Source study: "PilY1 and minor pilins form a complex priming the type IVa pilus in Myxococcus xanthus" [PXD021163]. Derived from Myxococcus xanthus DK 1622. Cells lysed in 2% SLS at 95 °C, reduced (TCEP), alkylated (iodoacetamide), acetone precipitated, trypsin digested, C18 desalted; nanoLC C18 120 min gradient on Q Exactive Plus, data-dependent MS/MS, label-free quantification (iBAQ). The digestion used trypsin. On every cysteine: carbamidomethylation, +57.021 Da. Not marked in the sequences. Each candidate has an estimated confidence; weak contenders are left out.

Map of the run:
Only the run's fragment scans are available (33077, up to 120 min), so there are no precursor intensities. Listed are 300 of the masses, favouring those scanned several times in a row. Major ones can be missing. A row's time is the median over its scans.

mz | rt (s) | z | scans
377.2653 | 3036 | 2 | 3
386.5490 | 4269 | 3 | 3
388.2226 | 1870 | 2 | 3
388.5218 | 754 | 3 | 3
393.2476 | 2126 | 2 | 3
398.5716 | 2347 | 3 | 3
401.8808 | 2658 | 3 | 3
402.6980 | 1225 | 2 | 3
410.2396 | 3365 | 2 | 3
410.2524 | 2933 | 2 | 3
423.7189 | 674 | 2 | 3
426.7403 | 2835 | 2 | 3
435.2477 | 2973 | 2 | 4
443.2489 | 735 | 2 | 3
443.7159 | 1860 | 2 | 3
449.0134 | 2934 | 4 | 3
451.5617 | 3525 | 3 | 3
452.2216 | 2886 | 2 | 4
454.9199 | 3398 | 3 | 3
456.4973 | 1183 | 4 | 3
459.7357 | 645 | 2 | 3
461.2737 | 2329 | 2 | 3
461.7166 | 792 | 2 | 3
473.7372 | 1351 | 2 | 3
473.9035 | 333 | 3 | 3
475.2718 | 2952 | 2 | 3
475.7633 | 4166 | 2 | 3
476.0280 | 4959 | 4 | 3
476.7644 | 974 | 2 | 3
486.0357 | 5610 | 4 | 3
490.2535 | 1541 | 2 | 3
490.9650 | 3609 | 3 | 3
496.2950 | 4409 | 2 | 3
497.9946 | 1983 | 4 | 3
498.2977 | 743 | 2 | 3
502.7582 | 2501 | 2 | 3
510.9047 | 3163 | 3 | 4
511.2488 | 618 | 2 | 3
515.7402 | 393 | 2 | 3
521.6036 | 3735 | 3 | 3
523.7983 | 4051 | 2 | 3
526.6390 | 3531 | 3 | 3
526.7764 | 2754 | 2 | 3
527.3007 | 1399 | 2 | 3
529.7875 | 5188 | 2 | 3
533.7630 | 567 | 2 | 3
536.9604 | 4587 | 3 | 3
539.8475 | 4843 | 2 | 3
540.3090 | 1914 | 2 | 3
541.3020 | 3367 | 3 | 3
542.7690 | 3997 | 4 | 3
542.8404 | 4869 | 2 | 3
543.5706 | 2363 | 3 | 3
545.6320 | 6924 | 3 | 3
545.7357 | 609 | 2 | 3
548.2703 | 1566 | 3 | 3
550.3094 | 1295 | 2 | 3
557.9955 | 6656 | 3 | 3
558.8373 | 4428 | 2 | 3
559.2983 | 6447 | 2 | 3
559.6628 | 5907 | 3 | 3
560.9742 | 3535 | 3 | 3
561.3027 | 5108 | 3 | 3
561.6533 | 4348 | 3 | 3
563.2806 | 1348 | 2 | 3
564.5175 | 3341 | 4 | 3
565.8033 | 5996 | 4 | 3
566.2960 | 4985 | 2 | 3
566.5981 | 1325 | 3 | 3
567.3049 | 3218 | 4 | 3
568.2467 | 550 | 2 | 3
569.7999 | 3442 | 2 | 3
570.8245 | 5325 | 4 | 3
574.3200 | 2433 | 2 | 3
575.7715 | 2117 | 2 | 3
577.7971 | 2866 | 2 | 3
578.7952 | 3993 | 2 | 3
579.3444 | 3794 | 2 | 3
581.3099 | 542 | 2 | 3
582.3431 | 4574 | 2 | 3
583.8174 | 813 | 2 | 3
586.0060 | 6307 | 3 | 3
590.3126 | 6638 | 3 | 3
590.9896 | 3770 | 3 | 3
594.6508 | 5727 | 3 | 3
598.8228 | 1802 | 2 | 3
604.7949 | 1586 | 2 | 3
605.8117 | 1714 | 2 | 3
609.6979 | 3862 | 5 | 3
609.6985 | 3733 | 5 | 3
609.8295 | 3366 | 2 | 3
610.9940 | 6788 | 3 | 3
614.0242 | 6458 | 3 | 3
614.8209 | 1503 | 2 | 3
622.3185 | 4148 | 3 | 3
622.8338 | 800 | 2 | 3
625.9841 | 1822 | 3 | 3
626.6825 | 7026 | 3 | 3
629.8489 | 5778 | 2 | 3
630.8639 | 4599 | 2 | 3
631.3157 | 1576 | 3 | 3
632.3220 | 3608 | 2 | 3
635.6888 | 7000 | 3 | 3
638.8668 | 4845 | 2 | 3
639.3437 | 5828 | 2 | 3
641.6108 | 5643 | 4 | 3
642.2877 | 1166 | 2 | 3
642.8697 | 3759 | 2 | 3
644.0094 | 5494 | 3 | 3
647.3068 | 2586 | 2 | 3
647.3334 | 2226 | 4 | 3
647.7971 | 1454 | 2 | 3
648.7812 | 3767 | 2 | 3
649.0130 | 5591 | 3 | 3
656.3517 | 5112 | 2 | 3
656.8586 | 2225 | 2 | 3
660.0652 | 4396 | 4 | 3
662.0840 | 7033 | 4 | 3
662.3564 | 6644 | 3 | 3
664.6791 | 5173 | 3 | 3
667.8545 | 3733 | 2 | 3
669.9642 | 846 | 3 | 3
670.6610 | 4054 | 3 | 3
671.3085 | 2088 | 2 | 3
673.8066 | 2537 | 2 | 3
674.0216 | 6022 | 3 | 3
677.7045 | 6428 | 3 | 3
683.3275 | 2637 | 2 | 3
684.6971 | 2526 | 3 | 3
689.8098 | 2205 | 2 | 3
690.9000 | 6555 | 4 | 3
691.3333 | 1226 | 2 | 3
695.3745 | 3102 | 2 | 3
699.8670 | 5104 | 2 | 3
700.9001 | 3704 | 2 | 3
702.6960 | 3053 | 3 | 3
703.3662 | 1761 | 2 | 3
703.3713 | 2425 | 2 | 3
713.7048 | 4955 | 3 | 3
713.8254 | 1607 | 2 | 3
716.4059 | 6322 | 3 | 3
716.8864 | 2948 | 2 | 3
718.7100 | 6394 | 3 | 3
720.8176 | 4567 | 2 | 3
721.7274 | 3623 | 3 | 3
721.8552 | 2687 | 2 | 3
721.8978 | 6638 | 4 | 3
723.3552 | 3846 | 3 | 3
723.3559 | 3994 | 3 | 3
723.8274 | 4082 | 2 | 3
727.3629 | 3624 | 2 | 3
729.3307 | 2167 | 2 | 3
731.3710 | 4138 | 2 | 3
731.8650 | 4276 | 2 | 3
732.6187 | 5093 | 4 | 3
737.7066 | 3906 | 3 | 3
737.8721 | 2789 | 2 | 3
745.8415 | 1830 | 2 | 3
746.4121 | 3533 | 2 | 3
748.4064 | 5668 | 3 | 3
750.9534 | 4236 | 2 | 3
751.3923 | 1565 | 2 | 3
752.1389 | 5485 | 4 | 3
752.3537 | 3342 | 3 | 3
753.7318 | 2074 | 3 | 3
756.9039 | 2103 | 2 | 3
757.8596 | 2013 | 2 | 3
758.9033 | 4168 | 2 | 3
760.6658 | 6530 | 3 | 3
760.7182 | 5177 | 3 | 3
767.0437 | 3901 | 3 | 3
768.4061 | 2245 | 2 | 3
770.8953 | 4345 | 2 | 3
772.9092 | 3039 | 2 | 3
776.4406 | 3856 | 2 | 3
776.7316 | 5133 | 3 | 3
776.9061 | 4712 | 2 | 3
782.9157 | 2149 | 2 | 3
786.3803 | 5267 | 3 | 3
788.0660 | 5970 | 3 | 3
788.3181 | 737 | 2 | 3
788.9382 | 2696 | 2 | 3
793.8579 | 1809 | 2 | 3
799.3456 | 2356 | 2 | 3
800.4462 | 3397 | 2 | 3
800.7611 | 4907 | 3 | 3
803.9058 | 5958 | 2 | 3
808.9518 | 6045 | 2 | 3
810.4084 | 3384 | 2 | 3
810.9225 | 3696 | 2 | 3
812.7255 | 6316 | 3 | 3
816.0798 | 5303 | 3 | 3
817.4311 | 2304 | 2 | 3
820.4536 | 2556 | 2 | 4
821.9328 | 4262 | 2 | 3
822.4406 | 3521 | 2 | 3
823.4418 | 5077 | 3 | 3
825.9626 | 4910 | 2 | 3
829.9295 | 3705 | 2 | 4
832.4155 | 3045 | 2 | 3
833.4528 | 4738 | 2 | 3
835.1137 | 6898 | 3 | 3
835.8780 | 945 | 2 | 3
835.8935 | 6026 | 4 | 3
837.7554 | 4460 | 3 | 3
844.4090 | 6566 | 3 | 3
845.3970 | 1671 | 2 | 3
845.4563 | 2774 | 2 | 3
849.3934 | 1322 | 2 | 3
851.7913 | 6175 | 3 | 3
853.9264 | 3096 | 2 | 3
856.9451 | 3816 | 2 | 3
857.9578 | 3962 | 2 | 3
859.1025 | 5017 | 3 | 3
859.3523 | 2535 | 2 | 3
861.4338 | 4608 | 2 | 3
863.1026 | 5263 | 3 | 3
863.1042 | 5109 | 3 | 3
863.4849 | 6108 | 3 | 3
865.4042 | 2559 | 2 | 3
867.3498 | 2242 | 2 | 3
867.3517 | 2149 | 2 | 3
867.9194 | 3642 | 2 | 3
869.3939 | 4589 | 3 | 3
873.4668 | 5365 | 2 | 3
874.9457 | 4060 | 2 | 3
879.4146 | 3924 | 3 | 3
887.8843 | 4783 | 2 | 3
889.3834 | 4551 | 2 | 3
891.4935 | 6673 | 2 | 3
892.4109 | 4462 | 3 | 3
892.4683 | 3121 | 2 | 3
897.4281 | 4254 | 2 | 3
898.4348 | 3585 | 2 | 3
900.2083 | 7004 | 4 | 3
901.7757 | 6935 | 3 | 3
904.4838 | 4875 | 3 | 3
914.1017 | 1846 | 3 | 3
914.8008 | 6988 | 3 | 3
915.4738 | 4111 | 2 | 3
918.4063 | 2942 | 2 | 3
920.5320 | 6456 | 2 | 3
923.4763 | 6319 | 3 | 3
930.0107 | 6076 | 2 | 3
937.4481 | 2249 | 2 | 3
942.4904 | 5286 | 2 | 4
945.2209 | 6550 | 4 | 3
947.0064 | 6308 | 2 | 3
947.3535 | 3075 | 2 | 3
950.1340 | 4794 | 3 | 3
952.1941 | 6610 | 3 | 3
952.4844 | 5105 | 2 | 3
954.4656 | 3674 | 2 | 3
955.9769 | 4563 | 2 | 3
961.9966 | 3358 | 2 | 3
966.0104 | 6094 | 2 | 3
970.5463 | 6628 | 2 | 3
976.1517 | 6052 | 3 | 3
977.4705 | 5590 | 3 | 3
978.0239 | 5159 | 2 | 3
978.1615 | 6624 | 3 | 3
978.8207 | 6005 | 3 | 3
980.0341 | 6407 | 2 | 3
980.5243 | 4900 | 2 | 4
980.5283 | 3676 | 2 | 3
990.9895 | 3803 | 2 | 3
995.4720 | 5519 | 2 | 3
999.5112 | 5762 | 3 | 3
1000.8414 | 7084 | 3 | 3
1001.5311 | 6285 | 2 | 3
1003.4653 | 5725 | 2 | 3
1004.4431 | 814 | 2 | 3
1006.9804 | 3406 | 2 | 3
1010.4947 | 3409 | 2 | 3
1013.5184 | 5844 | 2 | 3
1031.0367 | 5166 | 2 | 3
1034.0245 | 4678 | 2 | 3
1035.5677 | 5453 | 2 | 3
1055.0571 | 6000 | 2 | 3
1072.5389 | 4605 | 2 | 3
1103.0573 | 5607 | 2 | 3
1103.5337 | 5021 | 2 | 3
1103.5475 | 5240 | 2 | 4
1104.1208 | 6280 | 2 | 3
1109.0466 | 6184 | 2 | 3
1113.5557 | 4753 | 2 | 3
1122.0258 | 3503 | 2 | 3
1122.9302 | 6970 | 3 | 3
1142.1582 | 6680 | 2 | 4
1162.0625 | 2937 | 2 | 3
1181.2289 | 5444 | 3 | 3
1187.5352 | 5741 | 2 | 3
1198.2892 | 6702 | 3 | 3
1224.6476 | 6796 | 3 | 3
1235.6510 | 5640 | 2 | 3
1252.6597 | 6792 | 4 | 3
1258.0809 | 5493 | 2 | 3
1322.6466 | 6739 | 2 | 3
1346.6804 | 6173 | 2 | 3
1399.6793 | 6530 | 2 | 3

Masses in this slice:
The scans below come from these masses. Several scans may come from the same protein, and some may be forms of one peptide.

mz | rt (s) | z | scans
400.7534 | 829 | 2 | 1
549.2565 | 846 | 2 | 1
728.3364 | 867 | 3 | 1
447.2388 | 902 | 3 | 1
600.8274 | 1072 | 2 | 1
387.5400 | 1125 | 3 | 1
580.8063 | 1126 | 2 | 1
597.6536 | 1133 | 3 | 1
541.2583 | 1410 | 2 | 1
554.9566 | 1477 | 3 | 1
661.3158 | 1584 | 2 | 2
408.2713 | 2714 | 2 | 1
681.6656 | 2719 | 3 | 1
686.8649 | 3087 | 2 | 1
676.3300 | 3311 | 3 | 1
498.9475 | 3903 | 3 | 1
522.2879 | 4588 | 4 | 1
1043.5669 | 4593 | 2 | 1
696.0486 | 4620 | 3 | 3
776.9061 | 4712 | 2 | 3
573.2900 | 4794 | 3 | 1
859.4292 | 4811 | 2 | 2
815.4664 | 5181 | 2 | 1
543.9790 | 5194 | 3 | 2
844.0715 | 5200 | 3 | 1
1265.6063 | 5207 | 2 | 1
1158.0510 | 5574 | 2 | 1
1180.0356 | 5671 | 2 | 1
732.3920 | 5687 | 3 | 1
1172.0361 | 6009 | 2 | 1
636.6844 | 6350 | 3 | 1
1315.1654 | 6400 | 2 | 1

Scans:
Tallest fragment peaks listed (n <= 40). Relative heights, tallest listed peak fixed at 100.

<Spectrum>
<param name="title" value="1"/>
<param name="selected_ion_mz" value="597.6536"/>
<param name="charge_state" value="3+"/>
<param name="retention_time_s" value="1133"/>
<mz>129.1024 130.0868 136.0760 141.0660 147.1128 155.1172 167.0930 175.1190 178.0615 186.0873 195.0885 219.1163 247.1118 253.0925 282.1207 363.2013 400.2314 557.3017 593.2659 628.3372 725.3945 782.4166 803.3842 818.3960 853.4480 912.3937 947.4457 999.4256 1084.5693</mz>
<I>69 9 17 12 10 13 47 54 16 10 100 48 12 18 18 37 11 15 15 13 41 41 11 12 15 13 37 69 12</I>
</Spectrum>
Possible identities: {"KTKPGSGPGQAGPAGDLPR": "90%"}
From: Transcriptional regulator, MarR family (MXAN_6486, Q1CYB5)
Peak labels:
y1 175.12
y7++ 363.20
y5 557.30
y6 628.34
y7 725.39
y8 782.42
y9 853.45

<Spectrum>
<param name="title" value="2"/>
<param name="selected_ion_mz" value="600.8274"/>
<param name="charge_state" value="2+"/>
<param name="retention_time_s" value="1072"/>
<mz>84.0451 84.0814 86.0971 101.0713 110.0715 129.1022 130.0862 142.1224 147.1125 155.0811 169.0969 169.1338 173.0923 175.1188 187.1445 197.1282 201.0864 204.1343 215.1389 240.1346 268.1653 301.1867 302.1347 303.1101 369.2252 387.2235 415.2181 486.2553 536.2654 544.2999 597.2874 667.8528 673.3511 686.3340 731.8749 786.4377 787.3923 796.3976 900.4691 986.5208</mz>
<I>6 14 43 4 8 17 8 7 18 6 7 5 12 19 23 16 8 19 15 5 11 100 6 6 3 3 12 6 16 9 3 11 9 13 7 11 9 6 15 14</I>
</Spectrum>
Possible identities: {"LTAEIEKDPGK": "99%"}
From: Biopolymer transport protein, ExbD/TolR family (MXAN_1447, Q1DCB9)
Peak labels:
immonium E-H2O 84.05
immonium K-NH3 84.08
immonium L/I 86.10
y1-H2O 129.10
y1-NH3 130.09
y1 147.11
internal PG 155.08
internal TA 173.09
a2 187.14
b2-H2O 197.13
internal AE 201.09
y2 204.13
b2 215.14
b3-H2O 268.17
y3 301.19
internal TAE 302.13
a4 387.22
b4 415.22
internal IEKD 486.26
y6 673.35
y7 786.44
b8 900.47
y9 986.52

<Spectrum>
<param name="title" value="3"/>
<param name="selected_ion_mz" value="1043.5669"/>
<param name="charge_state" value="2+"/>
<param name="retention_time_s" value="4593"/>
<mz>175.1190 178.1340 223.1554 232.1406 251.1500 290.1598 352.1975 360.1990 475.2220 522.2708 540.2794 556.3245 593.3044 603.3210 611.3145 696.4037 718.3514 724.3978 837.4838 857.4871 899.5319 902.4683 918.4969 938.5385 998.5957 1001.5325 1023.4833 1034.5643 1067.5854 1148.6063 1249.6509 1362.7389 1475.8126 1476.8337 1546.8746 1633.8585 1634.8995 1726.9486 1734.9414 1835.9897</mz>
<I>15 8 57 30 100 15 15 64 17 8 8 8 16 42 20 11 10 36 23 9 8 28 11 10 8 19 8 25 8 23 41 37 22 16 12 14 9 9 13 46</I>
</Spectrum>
Possible identities: {"HLTTSALLTFVAIDKDGQR": "99%"}
From: Thioesterase domain protein (MXAN_2590, Q1D964)
Peak labels:
y1 175.12
a2 223.16
b2 251.15
b3 352.20
y3 360.20
y4 475.22
b5-H2O 522.27
b5 540.28
b6-H2O 593.30
y5 603.32
b6 611.31
a7 696.40
y6 718.35
b7 724.40
b8 837.48
y8 902.47
y17++ 918.50
b9 938.54
y9 1001.53
prec-H2O++ 1034.56
b10-H2O 1067.59
y10 1148.61
y11 1249.65
y12 1362.74
y13 1475.81
y14 1546.87
b16 1726.95
y16 1734.94
y17 1835.99

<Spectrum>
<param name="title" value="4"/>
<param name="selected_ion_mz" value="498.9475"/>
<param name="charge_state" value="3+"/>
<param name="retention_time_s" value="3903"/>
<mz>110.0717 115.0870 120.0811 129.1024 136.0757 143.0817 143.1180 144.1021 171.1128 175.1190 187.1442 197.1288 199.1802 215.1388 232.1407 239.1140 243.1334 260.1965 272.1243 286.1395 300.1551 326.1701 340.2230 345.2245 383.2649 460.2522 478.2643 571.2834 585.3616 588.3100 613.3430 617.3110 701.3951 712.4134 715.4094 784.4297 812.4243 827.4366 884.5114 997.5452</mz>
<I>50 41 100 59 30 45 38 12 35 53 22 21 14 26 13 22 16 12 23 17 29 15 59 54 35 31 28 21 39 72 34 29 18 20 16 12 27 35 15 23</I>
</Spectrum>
Possible identities: {"AAELLGIDVSTIHR": "99%"}
From: Sigma-54 dependent DNA-binding response regulator (MXAN_4580, Q1D3M5)
Peak labels:
immonium H 110.07
a2 115.09
b2 143.08
y1 175.12
b3 272.12
internal GID 286.14
y5 613.34
y6 712.41
y7 827.44
y9 997.55

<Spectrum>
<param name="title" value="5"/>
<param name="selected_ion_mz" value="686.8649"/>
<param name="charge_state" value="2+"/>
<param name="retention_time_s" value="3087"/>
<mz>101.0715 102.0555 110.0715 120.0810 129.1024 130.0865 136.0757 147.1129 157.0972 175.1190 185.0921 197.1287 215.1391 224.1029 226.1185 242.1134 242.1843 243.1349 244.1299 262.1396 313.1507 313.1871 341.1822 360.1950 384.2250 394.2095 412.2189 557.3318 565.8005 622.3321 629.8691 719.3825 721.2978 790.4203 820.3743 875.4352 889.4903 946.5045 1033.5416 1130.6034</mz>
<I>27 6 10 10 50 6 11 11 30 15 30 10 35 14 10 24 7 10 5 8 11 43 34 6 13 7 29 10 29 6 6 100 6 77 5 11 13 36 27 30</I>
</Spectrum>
Possible identities: {"ELPSGVAPTAGFAR": "99%"}
From: Peptidase M54 (MXAN_5623, Q1D0R1)
Peak labels:
a1 102.06
immonium F 120.08
internal GV-CO 129.10
internal GV 157.10
y1 175.12
internal PS 185.09
a2 215.14
internal PSG-H2O 224.10
internal SGV-H2O 226.12
internal PSG 242.11
b2 243.13
internal SGV 244.13
internal PSGV 341.18
y7++ 360.20
internal PSGVA 412.22
y12++ 565.80
y6 622.33
y7 719.38
y8 790.42
y9 889.49
y10 946.50
y11 1033.54
y12 1130.60

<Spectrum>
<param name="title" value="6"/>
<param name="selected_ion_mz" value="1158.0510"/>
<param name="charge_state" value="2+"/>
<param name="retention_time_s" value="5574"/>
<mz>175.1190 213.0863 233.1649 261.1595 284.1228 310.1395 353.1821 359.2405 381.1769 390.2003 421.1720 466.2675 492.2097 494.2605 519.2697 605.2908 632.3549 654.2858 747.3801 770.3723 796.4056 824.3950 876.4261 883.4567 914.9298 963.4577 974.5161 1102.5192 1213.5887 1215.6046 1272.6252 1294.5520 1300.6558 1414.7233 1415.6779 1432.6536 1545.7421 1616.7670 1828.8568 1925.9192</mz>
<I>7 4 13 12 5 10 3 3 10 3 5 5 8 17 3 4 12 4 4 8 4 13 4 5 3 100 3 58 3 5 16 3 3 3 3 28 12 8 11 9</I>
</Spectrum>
Possible identities: {"IFEPPDAICGLPEEDLCALR": "99%"}
From: Transcriptional regulator, MarR family (MXAN_6486, Q1CYB5)
Peak labels:
y1 175.12
internal PD 213.09
a2 233.16
b2 261.16
internal PDA 284.12
internal PPD 310.14
y3 359.24
internal PPDA 381.18
b3 390.20
internal PPDAI 494.26
y4 519.27
y5 632.35
y6 747.38
b7 770.37
y7 876.43
b8 883.46
y16++ 914.93
y17++ 963.46
y9 1102.52
b11 1213.59
y10 1215.60
y11 1272.63
y12 1432.65
y13 1545.74
y14 1616.77
y16 1828.86
y17 1925.92

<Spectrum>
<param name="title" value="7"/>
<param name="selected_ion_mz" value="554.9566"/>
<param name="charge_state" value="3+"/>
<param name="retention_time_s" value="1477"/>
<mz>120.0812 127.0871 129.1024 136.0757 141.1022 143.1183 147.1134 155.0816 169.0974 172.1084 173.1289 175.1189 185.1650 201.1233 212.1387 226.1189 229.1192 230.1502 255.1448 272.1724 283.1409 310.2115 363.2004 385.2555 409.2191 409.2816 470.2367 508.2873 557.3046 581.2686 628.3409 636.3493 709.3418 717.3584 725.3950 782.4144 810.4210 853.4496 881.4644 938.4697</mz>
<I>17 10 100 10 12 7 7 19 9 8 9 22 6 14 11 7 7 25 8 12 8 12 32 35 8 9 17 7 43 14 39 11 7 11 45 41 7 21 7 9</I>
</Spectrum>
Against scan 1, the neutral mass is about 128.09 Da lighter. The peaks in common include scan 1's y1, y5, y6, y7, y7++, y8 and y9.
Possible identities: {"TKPGSGPGQAGPAGDLPR": "98%"}
From: Transcriptional regulator, MarR family (MXAN_6486, Q1CYB5)
Peak labels:
internal PG-CO 127.09
internal PA-CO 141.10
internal PG 155.08
internal PA 169.10
y1 175.12
internal DL-CO 201.12
b2-H2O 212.14
internal AGP 226.12
internal DL 229.12
b2 230.15
y2-NH3 255.14
y2 272.17
internal PGQ 283.14
y7++ 363.20
y3 385.26
y5 557.30
y6 628.34
y16++ 717.36
y7 725.40
y8 782.41
y9 853.45
b11 938.47

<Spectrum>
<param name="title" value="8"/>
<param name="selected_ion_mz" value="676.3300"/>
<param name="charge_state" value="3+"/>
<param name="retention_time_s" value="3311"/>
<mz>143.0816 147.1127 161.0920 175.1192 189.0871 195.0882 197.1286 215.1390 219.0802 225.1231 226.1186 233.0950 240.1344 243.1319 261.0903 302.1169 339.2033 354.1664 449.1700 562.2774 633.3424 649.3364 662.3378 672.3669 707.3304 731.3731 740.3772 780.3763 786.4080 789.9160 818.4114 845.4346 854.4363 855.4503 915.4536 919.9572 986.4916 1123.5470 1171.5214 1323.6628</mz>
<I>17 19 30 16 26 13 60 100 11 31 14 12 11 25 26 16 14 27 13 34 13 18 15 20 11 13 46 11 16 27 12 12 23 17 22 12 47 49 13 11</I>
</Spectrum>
Possible identities: {"TSMEVGVTVHAENPLTGER": "90%"}
From: Thioesterase domain protein (MXAN_2590, Q1D964)
Peak labels:
a2 161.09
y1 175.12
b2 189.09
internal LT-H2O 197.13
internal LT 215.14
internal SM 219.08
internal ME-CO 233.10
internal ME 261.09
b3-H2O 302.12
b4 449.17
y10++ 562.28
y12++ 662.34
y6 672.37
y14-H2O++ 731.37
y14++ 740.38
y7 786.41
y15++ 789.92
y16-H2O++ 845.43
y16++ 854.44
y8 915.45
y17++ 919.96
y9 986.49
y10 1123.55
y12 1323.66

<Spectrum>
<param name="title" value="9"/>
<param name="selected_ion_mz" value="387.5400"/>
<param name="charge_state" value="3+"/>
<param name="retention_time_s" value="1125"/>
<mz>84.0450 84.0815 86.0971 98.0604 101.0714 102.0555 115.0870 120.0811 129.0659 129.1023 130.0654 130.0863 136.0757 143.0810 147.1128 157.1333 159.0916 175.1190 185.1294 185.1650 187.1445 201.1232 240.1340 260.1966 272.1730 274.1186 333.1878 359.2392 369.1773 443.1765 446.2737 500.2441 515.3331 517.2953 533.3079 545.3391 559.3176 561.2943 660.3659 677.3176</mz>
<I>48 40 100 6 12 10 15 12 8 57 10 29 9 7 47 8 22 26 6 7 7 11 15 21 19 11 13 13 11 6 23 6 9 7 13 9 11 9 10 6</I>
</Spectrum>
Possible identities: {"QKENQSWLK": "99%"}
From: Thioesterase domain protein (MXAN_2590, Q1D964)
Peak labels:
immonium E-H2O 84.05
immonium K-NH3 84.08
immonium L/I 86.10
a1 101.07
immonium E 102.06
y1-H2O 129.10
y1-NH3 130.09
y1 147.11
immonium W 159.09
b2-NH3 240.13
y2 260.20
internal SW 274.12
b3-NH3 369.18
y3 446.27
b4 500.24
y4 533.31

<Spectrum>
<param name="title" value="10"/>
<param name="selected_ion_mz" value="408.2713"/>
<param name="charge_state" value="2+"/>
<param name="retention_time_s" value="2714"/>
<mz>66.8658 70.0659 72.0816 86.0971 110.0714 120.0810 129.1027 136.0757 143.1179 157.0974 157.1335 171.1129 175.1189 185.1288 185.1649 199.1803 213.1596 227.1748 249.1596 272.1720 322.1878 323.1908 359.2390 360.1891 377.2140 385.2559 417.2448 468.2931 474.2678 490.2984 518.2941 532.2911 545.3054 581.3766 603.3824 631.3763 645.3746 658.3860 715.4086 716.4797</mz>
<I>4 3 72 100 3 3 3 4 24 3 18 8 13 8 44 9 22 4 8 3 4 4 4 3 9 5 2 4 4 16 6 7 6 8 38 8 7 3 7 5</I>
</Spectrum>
Possible identities: {"VLLLTTR": "99%"}
From: Peptidase M54 (MXAN_5623, Q1D0R1)
Peak labels:
immonium V 72.08
immonium L/I 86.10
y1 175.12
a2 185.16
internal LL-CO 199.18
b2 213.16
internal LL 227.17
y3-NH3 360.19
y3 377.21
y4 490.30
y5 603.38

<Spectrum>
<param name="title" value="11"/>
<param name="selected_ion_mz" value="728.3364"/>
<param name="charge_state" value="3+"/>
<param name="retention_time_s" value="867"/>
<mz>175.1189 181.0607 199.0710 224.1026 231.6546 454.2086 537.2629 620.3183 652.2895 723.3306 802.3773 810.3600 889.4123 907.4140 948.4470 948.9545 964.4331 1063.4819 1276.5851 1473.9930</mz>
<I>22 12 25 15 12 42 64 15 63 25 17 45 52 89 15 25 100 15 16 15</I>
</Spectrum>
Possible identities: {"ESAPAQHVSPSQGPSADSSSTR": "90%"}
From: CapA family protein (MXAN_0010, Q1DGC9)
Peak labels:
y1 175.12
b2-H2O 199.07
y5 537.26
internal PAQHVS 620.32
y6 652.29
y7 723.33
b8-H2O 802.38
y8 810.36
b9-H2O 889.41
y19++ 948.45
y19++ 13C 948.95
y10 964.43
b13 1276.59

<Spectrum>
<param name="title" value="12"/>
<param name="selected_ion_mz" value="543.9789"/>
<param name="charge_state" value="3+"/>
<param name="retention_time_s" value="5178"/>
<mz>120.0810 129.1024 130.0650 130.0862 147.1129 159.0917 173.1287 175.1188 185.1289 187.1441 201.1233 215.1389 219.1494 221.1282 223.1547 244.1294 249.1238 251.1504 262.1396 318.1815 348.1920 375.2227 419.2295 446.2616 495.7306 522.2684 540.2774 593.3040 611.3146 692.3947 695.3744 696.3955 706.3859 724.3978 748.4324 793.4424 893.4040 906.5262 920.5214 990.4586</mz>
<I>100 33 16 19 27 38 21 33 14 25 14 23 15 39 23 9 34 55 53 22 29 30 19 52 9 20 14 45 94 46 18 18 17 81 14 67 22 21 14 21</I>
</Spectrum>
Against scan 3, this peptide measures about 456.20 Da lighter. Recurring here: that scan's b2, b5, b6 and b7. Shifted by that mass: that scan's y5 to 147.11 (y1 here), y6 to 262.14 (y2 here), y8 to 446.26 (y4 here), y10 to 692.39 (y6 here), y11 to 793.44 (y7 here).
Possible identities: {"HLTTSALLTFVAIDK": "99%"}
From: Thioesterase domain protein (MXAN_2590, Q1D964)
Peak labels:
immonium F 120.08
y1-H2O 129.10
y1-NH3 130.09
y1 147.11
internal AL 185.13
internal LT-CO 187.14
internal LT 215.14
internal TF-CO 221.13
a2 223.15
y2-H2O 244.13
internal TF 249.12
b2 251.15
y2 262.14
internal FVA 318.18
internal TFV 348.19
y3 375.22
internal TFVA 419.23
y4 446.26
b5-H2O 522.27
b5 540.28
b6-H2O 593.30
b6 611.31
y6 692.39
b7-H2O 706.39
b7 724.40
y7 793.44
y8 906.53
b9-H2O 920.52

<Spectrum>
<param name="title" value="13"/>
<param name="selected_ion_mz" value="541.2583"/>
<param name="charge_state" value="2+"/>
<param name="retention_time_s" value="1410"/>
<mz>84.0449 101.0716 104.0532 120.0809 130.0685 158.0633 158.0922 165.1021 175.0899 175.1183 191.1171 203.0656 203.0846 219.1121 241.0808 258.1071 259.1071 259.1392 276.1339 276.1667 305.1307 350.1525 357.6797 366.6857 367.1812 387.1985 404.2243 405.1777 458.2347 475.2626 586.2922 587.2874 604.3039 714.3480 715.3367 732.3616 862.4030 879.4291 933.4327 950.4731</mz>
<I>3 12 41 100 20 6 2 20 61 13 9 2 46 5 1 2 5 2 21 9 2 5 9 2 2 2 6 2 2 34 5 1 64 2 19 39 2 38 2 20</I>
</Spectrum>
Possible identities: {"MAFQEAQTR": "99%"}
From: Thioesterase domain protein (MXAN_2590, Q1D964)
Peak labels:
immonium E-H2O 84.04
immonium Q 101.07
immonium M 104.05
immonium F 120.08
y1-NH3 158.09
a2 175.09
y1 175.12
internal AF-CO 191.12
b2 203.08
internal AF 219.11
internal QE 258.11
y2-NH3 259.14
internal FQ 276.13
y2 276.17
b3 350.15
y6-H2O++ 357.68
y6++ 366.69
y3-NH3 387.20
y3 404.22
internal FQE 405.18
y4-NH3 458.23
y4 475.26
y5-H2O 586.29
y5 604.30
y6-H2O 714.35
y6-NH3 715.34
y6 732.36
y7-NH3 862.40
y7 879.43
y8-NH3 933.43
y8 950.47

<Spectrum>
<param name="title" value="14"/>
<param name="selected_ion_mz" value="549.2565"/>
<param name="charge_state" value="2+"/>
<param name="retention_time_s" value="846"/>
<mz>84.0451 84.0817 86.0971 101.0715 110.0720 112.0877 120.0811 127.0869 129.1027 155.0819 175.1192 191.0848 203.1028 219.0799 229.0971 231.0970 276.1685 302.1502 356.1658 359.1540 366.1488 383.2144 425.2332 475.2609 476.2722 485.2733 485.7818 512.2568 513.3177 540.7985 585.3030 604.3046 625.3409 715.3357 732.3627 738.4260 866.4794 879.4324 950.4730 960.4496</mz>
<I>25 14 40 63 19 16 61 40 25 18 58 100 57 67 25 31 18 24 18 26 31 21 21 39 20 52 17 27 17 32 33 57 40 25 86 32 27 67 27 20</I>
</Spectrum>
Relative to scan 13, the neutral mass is about 16.00 Da heavier. Shared peaks include that scan's y1, y2, y4, y5, y6, y7 and y8. Moved by the same mass: that scan's b2 to 219.08, b3 to 366.15.
Possible identities: {"M(ox)AFQEAQTR": "99%"}
From: Thioesterase domain protein (MXAN_2590, Q1D964)
Peak labels:
immonium E-H2O 84.05
immonium Q 101.07
immonium R-NH3 112.09
immonium F 120.08
b2-CH4SO 155.08
y1 175.12
a2 191.08
b2 219.08
y2 276.17
b3-CH4SO 302.15
b3 366.15
y4 475.26
y5 604.30
y6-NH3 715.34
y6 732.36
y7 879.43
y8 950.47
Likely also present: TEQIIEHAR [z=2] - b2 231.10, b3 359.15, y3 383.21, y4 512.26, y5 625.34, y6 738.43, y7 866.48

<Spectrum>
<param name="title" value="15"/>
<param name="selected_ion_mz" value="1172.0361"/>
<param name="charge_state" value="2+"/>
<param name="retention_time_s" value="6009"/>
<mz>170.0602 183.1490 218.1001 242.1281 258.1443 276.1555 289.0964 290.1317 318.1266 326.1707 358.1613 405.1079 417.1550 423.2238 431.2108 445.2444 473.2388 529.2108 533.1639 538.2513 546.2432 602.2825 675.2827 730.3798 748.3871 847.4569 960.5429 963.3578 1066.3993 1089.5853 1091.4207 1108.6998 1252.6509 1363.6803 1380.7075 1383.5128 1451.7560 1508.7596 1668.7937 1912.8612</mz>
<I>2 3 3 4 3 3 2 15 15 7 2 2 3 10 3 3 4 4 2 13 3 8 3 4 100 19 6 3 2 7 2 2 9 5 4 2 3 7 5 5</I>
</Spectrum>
Possible identities: {"WMLDECGAQYEIVPIDFEK": "99%"}
From: Glutathione S-transferase domain protein (MXAN_0548, Q1DEV6)
Peak labels:
y2-H2O 258.14
y2 276.16
internal CGA 289.10
a2 290.13
b2 318.13
internal PID 326.17
internal LDE 358.16
internal DEC 405.11
internal CGAQ 417.16
y3 423.22
b3 431.21
internal PIDF 473.24
y4 538.25
b4 546.24
internal PIDFE 602.28
b5 675.28
y6-H2O 730.38
y6 748.39
y7 847.46
y8 960.54
b8 963.36
y9 1089.59
b9 1091.42
y10 1252.65
y11-NH3 1363.68
y11 1380.71
y12 1451.76
y13 1508.76
y14 1668.79
y16 1912.86

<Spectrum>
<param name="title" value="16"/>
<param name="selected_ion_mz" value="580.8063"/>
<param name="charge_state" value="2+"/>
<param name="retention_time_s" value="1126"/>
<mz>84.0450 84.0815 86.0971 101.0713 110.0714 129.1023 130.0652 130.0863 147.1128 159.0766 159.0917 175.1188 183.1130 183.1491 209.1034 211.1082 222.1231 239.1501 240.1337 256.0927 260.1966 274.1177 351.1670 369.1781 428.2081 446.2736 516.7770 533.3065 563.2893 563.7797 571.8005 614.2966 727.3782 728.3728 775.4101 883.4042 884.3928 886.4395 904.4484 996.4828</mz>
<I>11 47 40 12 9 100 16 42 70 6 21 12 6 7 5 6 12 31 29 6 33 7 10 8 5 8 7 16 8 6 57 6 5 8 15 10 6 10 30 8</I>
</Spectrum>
The same neutral mass as scan 9, at another charge and at about the same time. Shared peaks include that scan's y1, y2, y3 and y4.
Possible identities: {"QKENQSWLK": "99%"}
From: Thioesterase domain protein (MXAN_2590, Q1D964)
Peak labels:
immonium E-H2O 84.05
immonium K-NH3 84.08
immonium L/I 86.10
a1 101.07
y1-H2O 129.10
y1-NH3 130.09
y1 147.11
immonium W 159.09
b2-H2O 239.15
b2-NH3 240.13
y2 260.20
internal SW 274.12
b3-NH3 369.18
y3 446.27
y8++ 516.78
y4 533.31
prec-H2O++ 571.80
y6 775.41
b7-H2O 883.40
b7-NH3 884.39
y7-H2O 886.44
y7 904.45
b8-H2O 996.48

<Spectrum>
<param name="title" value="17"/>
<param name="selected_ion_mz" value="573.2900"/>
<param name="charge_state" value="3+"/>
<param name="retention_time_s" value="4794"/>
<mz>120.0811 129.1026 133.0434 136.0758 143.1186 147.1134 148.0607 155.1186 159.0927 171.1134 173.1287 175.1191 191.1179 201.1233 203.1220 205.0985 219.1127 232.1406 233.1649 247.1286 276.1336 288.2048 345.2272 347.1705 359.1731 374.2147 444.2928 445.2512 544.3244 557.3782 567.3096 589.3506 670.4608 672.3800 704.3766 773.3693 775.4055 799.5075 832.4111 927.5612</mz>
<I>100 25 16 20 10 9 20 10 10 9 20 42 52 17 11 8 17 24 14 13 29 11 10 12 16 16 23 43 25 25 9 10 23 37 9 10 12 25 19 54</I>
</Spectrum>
Possible identities: {"VMQWIDICGAVAAQR": "99%"}
From: Thioesterase domain protein (MXAN_2590, Q1D964)
Peak labels:
immonium C(cam) 133.04
immonium W 159.09
y1 175.12
a2 203.12
b3 359.17
y3 374.21
y4 445.25
y5 544.32
y7 672.38
b6 773.37
y8 832.41
Likely also present: AFGAELIVLGR [z=2] - b2 219.11, y2 232.14, b3 276.13, y3 345.23, b4 347.17, y4 444.29, y5 557.38, y6 670.46, y7 799.51, y9 927.56

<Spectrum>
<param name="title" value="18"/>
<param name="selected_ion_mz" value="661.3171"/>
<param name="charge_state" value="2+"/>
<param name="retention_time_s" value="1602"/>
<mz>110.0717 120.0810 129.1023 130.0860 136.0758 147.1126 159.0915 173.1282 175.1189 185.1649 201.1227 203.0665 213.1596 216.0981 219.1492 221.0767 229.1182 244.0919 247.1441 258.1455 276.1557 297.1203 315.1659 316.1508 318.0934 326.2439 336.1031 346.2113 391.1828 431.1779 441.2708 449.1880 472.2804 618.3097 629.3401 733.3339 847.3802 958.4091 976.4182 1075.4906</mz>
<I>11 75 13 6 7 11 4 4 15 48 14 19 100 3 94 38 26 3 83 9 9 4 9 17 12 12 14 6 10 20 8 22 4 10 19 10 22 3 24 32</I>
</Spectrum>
Possible identities: {"VFVENDQVDEK": "99%"}
From: Biopolymer transport protein, ExbD/TolR family (MXAN_1447, Q1DCB9)
Peak labels:
immonium F 120.08
y1-H2O 129.10
y1-NH3 130.09
y1 147.11
internal VE-CO 201.12
internal EN-CO 216.10
a2 219.15
internal VE 229.12
internal EN 244.09
b2 247.14
y2-H2O 258.15
y2 276.16
b3 346.21
y3 391.18
y5 618.31
y6 733.33
y7 847.38
y8-H2O 958.41
y8 976.42
y9 1075.49

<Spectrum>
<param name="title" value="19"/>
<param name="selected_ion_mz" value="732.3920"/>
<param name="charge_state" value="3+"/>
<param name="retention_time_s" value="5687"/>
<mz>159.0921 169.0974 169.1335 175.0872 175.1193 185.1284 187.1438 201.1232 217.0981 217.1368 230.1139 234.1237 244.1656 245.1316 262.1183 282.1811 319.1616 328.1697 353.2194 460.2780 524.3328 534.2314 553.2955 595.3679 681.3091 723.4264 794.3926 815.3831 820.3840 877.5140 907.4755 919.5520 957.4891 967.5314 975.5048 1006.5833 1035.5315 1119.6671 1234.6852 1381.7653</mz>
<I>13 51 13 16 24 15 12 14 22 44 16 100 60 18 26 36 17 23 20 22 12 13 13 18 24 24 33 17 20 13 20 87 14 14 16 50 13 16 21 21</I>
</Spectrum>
Possible identities: {"NFPALAAEFDLSPVQAHVLR": "99%"}
From: Transcriptional regulator, MarR family (MXAN_6486, Q1CYB5)
Peak labels:
internal PA 169.10
y1 175.12
internal AL 185.13
internal LS 201.12
a2 234.12
b2 262.12
internal PAL 282.18
internal PALA 353.22
y8++ 460.28
y4 524.33
internal PALAAE 553.30
y5 595.37
y6 723.43
y8 919.55
y18++ 967.53
y9 1006.58
y10 1119.67
y11 1234.69
y12 1381.77

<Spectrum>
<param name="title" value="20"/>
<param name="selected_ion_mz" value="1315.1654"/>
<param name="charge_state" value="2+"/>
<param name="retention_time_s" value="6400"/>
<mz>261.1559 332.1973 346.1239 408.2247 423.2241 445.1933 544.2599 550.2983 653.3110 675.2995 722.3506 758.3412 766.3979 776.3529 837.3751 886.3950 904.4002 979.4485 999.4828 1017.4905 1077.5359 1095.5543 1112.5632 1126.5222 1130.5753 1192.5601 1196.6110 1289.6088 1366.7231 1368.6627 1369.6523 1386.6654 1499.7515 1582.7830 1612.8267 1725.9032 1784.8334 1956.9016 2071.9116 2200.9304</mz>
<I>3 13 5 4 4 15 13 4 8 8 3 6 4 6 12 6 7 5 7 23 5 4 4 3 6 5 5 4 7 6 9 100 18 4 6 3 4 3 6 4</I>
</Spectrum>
Possible identities: {"DTEVVMTQLILPPDANNLDAAFGGK": "99%"}
From: Thioesterase domain protein (MXAN_2590, Q1D964)
Peak labels:
y3 261.16
b3 346.12
y4 408.22
internal LPPD 423.22
b4 445.19
b5 544.26
y6 550.30
b6 675.30
b7-H2O 758.34
b7 776.35
b8-H2O 886.40
b8 904.40
b9-H2O 999.48
b9 1017.49
y11 1077.54
b10-H2O 1112.56
b10 1130.58
y12 1192.56
y13 1289.61
y14-H2O 1368.66
y14-NH3 1369.65
y14 1386.67
y15 1499.75
y16 1612.83
y17 1725.90

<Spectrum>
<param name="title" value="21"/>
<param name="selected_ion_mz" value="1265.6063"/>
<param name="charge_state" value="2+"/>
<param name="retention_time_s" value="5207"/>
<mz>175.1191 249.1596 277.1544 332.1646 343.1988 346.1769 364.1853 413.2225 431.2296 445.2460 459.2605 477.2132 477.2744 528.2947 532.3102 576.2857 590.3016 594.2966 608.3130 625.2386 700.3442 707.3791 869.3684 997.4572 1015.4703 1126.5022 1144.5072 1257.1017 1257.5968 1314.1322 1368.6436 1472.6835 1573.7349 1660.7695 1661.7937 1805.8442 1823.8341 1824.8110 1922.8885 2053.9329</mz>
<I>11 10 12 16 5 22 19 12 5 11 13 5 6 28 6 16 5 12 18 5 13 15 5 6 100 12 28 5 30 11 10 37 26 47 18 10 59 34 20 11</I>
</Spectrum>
Possible identities: {"YLSLMVYSTSQLEPSMGDHLMK": "80%", "YLSLMVYSTSQLEPAM(ox)GDHLMK": "15%"}
More than one peptide fits the precursor and some of the fragments.
From: Glutathione S-transferase domain protein (MXAN_0548, Q1DEV6), if the peptide is right
Peak labels, taking the likeliest candidate:
a2 249.16
b2 277.15
internal SLM 332.16
b3-H2O 346.18
b3 364.19
internal SLMV 431.23
internal LSLM 445.25
b4-H2O 459.26
b4 477.27
y4 528.29
b5-H2O 590.30
b5 608.31
internal PSMGDH 625.24
y6 700.34
b6 707.38
y9-H2O 997.46
y9 1015.47
y10-H2O 1126.50
y10 1144.51
prec-NH3++ 1257.10
y11 1257.60
y12-NH3 1368.64
y13 1472.68
y14 1573.73
y15 1660.77
y16-H2O 1805.84
y16 1823.83
y17 1922.89
y18 2053.93

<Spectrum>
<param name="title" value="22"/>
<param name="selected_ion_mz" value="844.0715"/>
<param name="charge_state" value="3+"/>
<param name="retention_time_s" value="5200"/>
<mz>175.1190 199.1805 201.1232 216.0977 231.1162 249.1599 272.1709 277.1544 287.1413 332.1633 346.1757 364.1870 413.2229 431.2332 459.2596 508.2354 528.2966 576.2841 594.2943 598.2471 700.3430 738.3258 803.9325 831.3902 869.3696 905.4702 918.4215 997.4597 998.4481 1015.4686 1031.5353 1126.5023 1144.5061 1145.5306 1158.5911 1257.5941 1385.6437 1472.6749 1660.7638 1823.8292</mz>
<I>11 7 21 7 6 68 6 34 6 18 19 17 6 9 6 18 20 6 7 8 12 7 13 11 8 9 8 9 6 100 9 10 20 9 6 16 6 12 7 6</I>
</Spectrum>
Possible identities: {"YLSLMVYSTSQLEPSMGDHLMK": "95%"}
From: Glutathione S-transferase domain protein (MXAN_0548, Q1DEV6)
Peak labels:
internal LS 201.12
internal SQ 216.10
internal MV 231.12
a2 249.16
b2 277.15
internal SLM 332.16
b3-H2O 346.18
b3 364.19
internal SLMV 431.23
b4-H2O 459.26
y9++ 508.24
y4 528.30
y6 700.34
y7 831.39
y8 918.42
y9-H2O 997.46
y9-NH3 998.45
y9 1015.47
y10-H2O 1126.50
y10 1144.51
y11 1257.59
y12 1385.64
y13 1472.67
y15 1660.76
y16 1823.83

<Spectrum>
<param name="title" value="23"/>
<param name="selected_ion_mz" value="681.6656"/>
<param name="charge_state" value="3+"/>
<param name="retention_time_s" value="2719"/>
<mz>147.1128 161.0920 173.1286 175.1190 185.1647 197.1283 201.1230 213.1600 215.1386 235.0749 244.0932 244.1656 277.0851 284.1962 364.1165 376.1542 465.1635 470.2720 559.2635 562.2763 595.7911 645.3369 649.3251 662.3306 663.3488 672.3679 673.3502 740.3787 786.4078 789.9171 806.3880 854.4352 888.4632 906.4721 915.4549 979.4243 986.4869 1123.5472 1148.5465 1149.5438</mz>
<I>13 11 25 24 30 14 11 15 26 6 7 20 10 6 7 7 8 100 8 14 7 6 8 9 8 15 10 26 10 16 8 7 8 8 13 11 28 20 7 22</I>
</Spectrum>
Compared with scan 8, this peptide measures about 16.01 Da heavier. Recurring here: scan 8's y8, y9, y10, y10++, y12++, y14++, y15++ and y16++.
Possible identities: {"TSM(ox)EVGVTVHAENPLTGER": "99%"}
From: Thioesterase domain protein (MXAN_2590, Q1D964)
Peak labels:
a2 161.09
y1 175.12
internal SM(ox)E 364.12
internal M(ox)EV 376.15
b4 465.16
y10++ 562.28
y12++ 662.33
y6 672.37
y14++ 740.38
y7 786.41
y15++ 789.92
y16++ 854.44
y8 915.45
y9 986.49
y10 1123.55

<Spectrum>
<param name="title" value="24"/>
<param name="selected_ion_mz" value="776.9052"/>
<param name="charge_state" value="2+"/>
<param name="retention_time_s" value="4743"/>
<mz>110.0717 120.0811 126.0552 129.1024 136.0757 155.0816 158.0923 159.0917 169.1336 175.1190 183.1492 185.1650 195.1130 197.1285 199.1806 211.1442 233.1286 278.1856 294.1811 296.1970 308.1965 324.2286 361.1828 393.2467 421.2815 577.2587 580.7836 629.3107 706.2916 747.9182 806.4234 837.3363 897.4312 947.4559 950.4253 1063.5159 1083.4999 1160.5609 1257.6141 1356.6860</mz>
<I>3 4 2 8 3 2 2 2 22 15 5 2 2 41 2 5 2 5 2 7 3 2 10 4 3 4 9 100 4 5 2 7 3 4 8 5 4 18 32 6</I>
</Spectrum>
Possible identities: {"VPVPPLLMETDADR": "99%"}
From: Thioesterase domain protein (MXAN_2590, Q1D964)
Peak labels:
y1-NH3 158.09
a2 169.13
y1 175.12
internal PL-CO 183.15
internal PP 195.11
b2 197.13
internal PL 211.14
b3-H2O 278.19
internal PVP 294.18
b3 296.20
internal PPL 308.20
internal PLL 324.23
y3 361.18
b4 393.25
internal PPLL 421.28
y5 577.26
y10++ 580.78
y11++ 629.31
y7 837.34
y8 950.43
y9 1063.52
y10 1160.56
y11 1257.61
y12 1356.69

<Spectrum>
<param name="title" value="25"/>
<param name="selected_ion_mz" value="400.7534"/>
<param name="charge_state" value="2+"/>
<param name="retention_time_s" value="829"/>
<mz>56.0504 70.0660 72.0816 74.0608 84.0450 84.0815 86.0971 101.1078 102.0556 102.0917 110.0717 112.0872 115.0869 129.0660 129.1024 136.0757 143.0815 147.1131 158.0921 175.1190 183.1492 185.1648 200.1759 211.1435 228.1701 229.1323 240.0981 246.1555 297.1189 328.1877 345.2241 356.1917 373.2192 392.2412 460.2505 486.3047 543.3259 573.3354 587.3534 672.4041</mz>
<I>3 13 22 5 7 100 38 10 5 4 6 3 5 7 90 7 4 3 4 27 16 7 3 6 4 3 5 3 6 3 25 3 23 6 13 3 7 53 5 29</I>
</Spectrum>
Possible identities: {"KVLDVAR": "99%"}
From: Biopolymer transport protein, ExbD/TolR family (MXAN_1447, Q1DCB9)
Peak labels:
immonium V 72.08
immonium K-NH3 84.08
immonium L/I 86.10
a1 101.11
immonium R-NH3 112.09
y1-NH3 158.09
y1 175.12
a2 200.18
b2-NH3 211.14
b2 228.17
y2-NH3 229.13
y2 246.16
internal VLD 328.19
y3 345.22
prec-NH3++ 392.24
y4 460.25
y5 573.34
y6 672.40

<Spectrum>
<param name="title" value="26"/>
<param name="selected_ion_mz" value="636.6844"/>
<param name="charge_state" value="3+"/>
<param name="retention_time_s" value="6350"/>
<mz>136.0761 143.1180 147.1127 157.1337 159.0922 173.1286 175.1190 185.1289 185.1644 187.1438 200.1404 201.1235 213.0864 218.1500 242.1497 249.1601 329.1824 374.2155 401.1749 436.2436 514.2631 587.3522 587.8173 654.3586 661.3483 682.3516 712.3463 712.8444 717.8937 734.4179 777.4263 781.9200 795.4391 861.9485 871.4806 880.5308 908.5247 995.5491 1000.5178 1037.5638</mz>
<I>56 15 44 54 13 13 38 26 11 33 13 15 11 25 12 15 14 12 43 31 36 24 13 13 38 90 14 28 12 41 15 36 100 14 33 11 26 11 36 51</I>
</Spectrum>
Possible identities: {"REDIPALIEHFLQQAK": "99%"}
From: Sigma-54 dependent DNA-binding response regulator (MXAN_4580, Q1D3M5)
Peak labels:
y1 147.11
internal AL-CO 157.13
internal AL 185.13
y2-H2O 200.14
y2-NH3 201.12
y2 218.15
internal LQ 242.15
y3-NH3 329.18
b3 401.17
y7++ 436.24
b4 514.26
y5 587.35
b10++ 587.82
a6 654.36
b11++ 661.35
b6 682.35
b12++ 717.89
y6 734.42
b7-H2O 777.43
b13++ 781.92
b7 795.44
y7 871.48
a8 880.53
b8 908.52
y8 1000.52
b9 1037.56

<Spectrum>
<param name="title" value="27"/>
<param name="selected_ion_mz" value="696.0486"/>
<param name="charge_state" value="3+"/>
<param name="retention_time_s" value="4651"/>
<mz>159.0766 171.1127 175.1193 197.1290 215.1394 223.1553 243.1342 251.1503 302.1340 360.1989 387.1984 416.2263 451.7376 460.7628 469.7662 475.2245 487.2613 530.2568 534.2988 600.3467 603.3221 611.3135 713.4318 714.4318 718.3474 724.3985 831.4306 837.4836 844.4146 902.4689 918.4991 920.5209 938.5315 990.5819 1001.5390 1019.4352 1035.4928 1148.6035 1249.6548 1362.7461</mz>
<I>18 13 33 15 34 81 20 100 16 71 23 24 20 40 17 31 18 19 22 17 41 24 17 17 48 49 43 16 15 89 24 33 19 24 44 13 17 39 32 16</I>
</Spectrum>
Same neutral mass as scan 3, at another charge. Recurring here: that scan's y5, y6, y8, y9, y10, y11, y12 and y17++.
Possible identities: {"HLTTSALLTFVAIDKDGQR": "99%"}
From: Thioesterase domain protein (MXAN_2590, Q1D964)
Peak labels:
internal SA 159.08
internal VA 171.11
y1 175.12
internal LT-H2O 197.13
internal LT 215.14
a2 223.16
b2 251.15
y3 360.20
y8++ 451.74
b9-H2O++ 460.76
b9++ 469.77
y4 475.22
b10-H2O++ 534.30
y5 603.32
b6 611.31
y6 718.35
b7 724.40
y7 831.43
b8 837.48
y8 902.47
y17++ 918.50
b9-H2O 920.52
b9 938.53
y9 1001.54
y10 1148.60
y11 1249.65
y12 1362.75

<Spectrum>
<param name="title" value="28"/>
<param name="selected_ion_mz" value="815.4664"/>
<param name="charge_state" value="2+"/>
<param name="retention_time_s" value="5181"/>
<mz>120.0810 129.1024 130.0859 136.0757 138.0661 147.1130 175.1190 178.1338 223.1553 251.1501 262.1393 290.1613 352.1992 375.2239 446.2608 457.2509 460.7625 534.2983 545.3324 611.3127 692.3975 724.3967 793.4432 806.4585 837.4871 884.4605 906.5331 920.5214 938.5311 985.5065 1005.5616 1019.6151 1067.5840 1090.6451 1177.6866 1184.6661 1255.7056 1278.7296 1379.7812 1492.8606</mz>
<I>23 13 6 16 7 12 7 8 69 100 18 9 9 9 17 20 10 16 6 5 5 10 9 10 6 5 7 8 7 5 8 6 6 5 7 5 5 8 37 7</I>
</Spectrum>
The same neutral mass as scan 12, at another charge and at about the same time. The peaks in common include scan 12's b7, y1, y2, y3, y4, y6, y7 and y8.
Possible identities: {"HLTTSALLTFVAIDK": "99%"}
From: Thioesterase domain protein (MXAN_2590, Q1D964)
Peak labels:
immonium F 120.08
y1-H2O 129.10
y1-NH3 130.09
y1 147.11
a2 223.16
b2 251.15
y2 262.14
b3 352.20
y3 375.22
y4 446.26
b9-H2O++ 460.76
b10-H2O++ 534.30
y5 545.33
b6 611.31
y6 692.40
b7 724.40
y7 793.44
prec-H2O++ 806.46
b8 837.49
y8 906.53
b9-H2O 920.52
b9 938.53
y9 1019.62
b10-H2O 1067.58
y10 1090.65
y11 1177.69
b11 1184.67
b12 1255.71
y12 1278.73
y13 1379.78
y14 1492.86

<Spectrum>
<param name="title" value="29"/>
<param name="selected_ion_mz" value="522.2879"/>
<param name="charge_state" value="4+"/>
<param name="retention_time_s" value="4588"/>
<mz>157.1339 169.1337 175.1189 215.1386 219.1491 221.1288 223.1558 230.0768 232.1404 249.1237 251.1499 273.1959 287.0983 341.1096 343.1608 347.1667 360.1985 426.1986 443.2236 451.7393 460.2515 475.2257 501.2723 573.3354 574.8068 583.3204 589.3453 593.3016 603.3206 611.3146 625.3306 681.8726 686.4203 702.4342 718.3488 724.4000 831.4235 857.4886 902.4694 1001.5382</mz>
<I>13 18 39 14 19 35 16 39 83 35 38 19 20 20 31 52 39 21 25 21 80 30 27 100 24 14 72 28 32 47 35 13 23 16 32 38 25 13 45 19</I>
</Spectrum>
The same neutral mass as scan 27, in a different charge state. Shared peaks include that scan's y1, y3, y4, y5, y6, y8, y8++ and y9.
Possible identities: {"HLTTSALLTFVAIDKDGQR": "99%"}
From: Thioesterase domain protein (MXAN_2590, Q1D964)
Peak labels:
y1 175.12
internal LT 215.14
internal TF-CO 221.13
a2 223.16
internal TF 249.12
b2 251.15
y3 360.20
y8-NH3++ 443.22
y8++ 451.74
y4 475.23
y9++ 501.27
y10++ 574.81
a6 583.32
b6-H2O 593.30
y5 603.32
b6 611.31
y11++ 625.33
y12++ 681.87
y6 718.35
b7 724.40
y8 902.47
y9 1001.54

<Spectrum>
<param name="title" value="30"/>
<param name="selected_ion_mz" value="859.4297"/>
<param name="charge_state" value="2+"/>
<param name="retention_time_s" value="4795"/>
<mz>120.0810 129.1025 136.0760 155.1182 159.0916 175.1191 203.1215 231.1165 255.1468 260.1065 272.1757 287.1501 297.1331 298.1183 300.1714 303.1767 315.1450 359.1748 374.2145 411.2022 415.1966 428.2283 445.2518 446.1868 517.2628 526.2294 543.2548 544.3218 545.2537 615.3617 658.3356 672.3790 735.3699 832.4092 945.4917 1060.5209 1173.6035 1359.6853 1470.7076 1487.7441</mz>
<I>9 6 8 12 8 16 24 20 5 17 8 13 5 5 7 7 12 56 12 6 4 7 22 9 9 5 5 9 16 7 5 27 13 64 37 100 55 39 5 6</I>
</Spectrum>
Same neutral mass as scan 17, in a different charge state and at about the same time. Shared peaks include scan 17's b3, y1, y3, y4, y5, y7 and y8.
Possible identities: {"VMQWIDICGAVAAQR": "99%"}
From: Thioesterase domain protein (MXAN_2590, Q1D964)
Peak labels:
immonium W 159.09
y1 175.12
a2 203.12
b2 231.12
internal MQ 260.11
internal WI-CO 272.18
internal QW-CO 287.15
internal WI 300.17
y2 303.18
internal QW 315.15
b3 359.17
y3 374.21
internal WID 415.20
y4-NH3 428.23
y4 445.25
internal MQW 446.19
a4 517.26
internal QWID 543.25
y5 544.32
b4 545.25
y6 615.36
b5 658.34
y7 672.38
y13-H2O++ 735.37
y8 832.41
y9 945.49
y10 1060.52
y11 1173.60
y12 1359.69
y13-NH3 1470.71
y13 1487.74

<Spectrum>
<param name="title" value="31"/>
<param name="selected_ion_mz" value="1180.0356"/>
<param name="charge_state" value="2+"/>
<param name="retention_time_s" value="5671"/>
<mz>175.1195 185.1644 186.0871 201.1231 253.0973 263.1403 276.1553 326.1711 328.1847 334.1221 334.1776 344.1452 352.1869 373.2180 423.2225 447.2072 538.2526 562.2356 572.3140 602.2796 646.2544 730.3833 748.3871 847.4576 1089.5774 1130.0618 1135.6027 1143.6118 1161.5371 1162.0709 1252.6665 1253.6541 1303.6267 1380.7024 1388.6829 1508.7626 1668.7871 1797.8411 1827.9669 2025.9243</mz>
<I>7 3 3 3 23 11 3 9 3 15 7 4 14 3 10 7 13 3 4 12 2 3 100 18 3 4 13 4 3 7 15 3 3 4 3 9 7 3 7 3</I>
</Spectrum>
Against scan 15, this peptide measures about 16.00 Da heavier. Shared peaks include scan 15's y4, y6, y7, y9, y10, y11, y13 and y14. Shifted by that mass: that scan's b2 to 334.12, b3 to 447.21, b4 to 562.24.
Possible identities: {"WM(ox)LDECGAQYEIVPIDFEK": "99%"}
From: Glutathione S-transferase domain protein (MXAN_0548, Q1DEV6)
Peak labels:
y2 276.16
internal PID 326.17
b2 334.12
y3 423.22
b3 447.21
y4 538.25
b4 562.24
internal PIDFE 602.28
y6-H2O 730.38
y6 748.39
y7 847.46
y9 1089.58
y10 1252.67
y11 1380.70
y13 1508.76
y14 1668.79
y15 1797.84
y17 2025.92

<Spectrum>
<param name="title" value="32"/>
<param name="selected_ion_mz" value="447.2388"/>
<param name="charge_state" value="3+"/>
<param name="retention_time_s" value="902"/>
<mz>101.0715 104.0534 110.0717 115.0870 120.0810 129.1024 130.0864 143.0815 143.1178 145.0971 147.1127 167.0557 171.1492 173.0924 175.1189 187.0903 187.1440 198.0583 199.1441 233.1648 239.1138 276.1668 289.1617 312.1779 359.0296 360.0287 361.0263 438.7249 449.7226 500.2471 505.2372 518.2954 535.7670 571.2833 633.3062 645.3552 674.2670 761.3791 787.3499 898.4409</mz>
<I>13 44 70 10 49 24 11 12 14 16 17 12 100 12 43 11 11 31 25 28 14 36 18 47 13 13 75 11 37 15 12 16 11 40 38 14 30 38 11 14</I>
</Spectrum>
Possible identities: {"VVAATHQDLETR": "99%"}
From: Sigma-54 dependent DNA-binding response regulator (MXAN_4580, Q1D3M5)
Peak labels:
immonium Q 101.07
immonium H 110.07
internal AA-CO 115.09
internal AA 143.08
internal AT-CO 145.10
a2 171.15
internal AT 173.09
y1 175.12
b2 199.14
internal TH 239.11
y2 276.17
y7++ 449.72
y8++ 500.25
y4 518.30
y9++ 535.77
y10++ 571.28
y6 761.38
y7 898.44

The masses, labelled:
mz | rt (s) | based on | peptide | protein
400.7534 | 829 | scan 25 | KVLDVAR | Biopolymer transport protein, ExbD/TolR family (Q1DCB9)
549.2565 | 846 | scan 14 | M(ox)AFQEAQTR | Thioesterase domain protein (Q1D964)
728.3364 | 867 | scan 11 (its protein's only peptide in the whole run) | ESAPAQHVSPSQGPSADSSSTR | CapA family protein (Q1DGC9) (rests on one peptide)
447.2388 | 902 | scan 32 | VVAATHQDLETR | Sigma-54 dependent DNA-binding response regulator (Q1D3M5)
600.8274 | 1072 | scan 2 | LTAEIEKDPGK | Biopolymer transport protein, ExbD/TolR family (Q1DCB9)
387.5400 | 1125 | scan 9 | QKENQSWLK | Thioesterase domain protein (Q1D964)
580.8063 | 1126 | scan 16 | QKENQSWLK | Thioesterase domain protein (Q1D964)
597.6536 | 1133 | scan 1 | KTKPGSGPGQAGPAGDLPR | Transcriptional regulator, MarR family (Q1CYB5)
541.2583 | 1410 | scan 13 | MAFQEAQTR | Thioesterase domain protein (Q1D964)
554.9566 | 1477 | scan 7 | TKPGSGPGQAGPAGDLPR | Transcriptional regulator, MarR family (Q1CYB5)
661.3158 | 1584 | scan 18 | VFVENDQVDEK | Biopolymer transport protein, ExbD/TolR family (Q1DCB9)
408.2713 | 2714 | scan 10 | VLLLTTR | Peptidase M54 (Q1D0R1)
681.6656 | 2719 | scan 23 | TSM(ox)EVGVTVHAENPLTGER | Thioesterase domain protein (Q1D964)
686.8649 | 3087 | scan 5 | ELPSGVAPTAGFAR | Peptidase M54 (Q1D0R1)
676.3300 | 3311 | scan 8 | TSMEVGVTVHAENPLTGER | Thioesterase domain protein (Q1D964)
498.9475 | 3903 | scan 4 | AAELLGIDVSTIHR | Sigma-54 dependent DNA-binding response regulator (Q1D3M5)
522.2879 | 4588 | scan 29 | HLTTSALLTFVAIDKDGQR | Thioesterase domain protein (Q1D964)
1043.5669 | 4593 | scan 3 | HLTTSALLTFVAIDKDGQR | Thioesterase domain protein (Q1D964)
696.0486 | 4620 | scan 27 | HLTTSALLTFVAIDKDGQR | Thioesterase domain protein (Q1D964)
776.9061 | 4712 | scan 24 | VPVPPLLMETDADR | Thioesterase domain protein (Q1D964)
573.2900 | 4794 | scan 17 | VMQWIDICGAVAAQR | Thioesterase domain protein (Q1D964)
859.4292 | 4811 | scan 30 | VMQWIDICGAVAAQR | Thioesterase domain protein (Q1D964)
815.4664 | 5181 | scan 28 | HLTTSALLTFVAIDK | Thioesterase domain protein (Q1D964)
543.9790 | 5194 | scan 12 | HLTTSALLTFVAIDK | Thioesterase domain protein (Q1D964)
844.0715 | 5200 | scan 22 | YLSLMVYSTSQLEPSMGDHLMK | Glutathione S-transferase domain protein (Q1DEV6)
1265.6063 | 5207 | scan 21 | YLSLMVYSTSQLEPSMGDHLMK (uncertain) | Glutathione S-transferase domain protein (Q1DEV6), if the peptide is right
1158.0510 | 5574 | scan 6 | IFEPPDAICGLPEEDLCALR | Transcriptional regulator, MarR family (Q1CYB5)
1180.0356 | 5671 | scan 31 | WM(ox)LDECGAQYEIVPIDFEK | Glutathione S-transferase domain protein (Q1DEV6)
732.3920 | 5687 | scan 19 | NFPALAAEFDLSPVQAHVLR | Transcriptional regulator, MarR family (Q1CYB5)
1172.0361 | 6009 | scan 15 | WMLDECGAQYEIVPIDFEK | Glutathione S-transferase domain protein (Q1DEV6)
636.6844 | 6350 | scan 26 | REDIPALIEHFLQQAK | Sigma-54 dependent DNA-binding response regulator (Q1D3M5)
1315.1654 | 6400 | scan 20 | DTEVVMTQLILPPDANNLDAAFGGK | Thioesterase domain protein (Q1D964)

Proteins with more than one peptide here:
- Scans 1, 6, 7 and 19: 4 peptides of Transcriptional regulator, MarR family (MXAN_6486, Q1CYB5). These scans cover residues 14-32, 48-67 and 134-153 of its 163 residues.
- Scans 2, 18 and 25: 3 peptides of Biopolymer transport protein, ExbD/TolR family (MXAN_1447, Q1DCB9). These scans cover residues 74-84, 90-100 and 117-123 of its 138 residues.
- Scans 3, 8, 9, 12, 13, 14, 16, 17, 20, 23, 24, 27, 28, 29 and 30: 8 peptides of Thioesterase domain protein (MXAN_2590, Q1D964). These scans cover residues 11-50, 88-148 and 156-164 of its 172 residues.
- Scans 4, 26 and 32: 3 peptides of Sigma-54 dependent DNA-binding response regulator (MXAN_4580, Q1D3M5). These scans cover residues 281-292, 320-335 and 434-447 of its 457 residues.
- Scans 5 and 10: 2 peptides of Peptidase M54 (MXAN_5623, Q1D0R1). These scans cover residues 66-72 and 78-91 of its 170 residues.
- Scans 15, 22 and 31: 2 peptides of Glutathione S-transferase domain protein (MXAN_0548, Q1DEV6). These scans cover residues 16-34 and 92-113 of its 190 residues. Scan 21 may belong here too.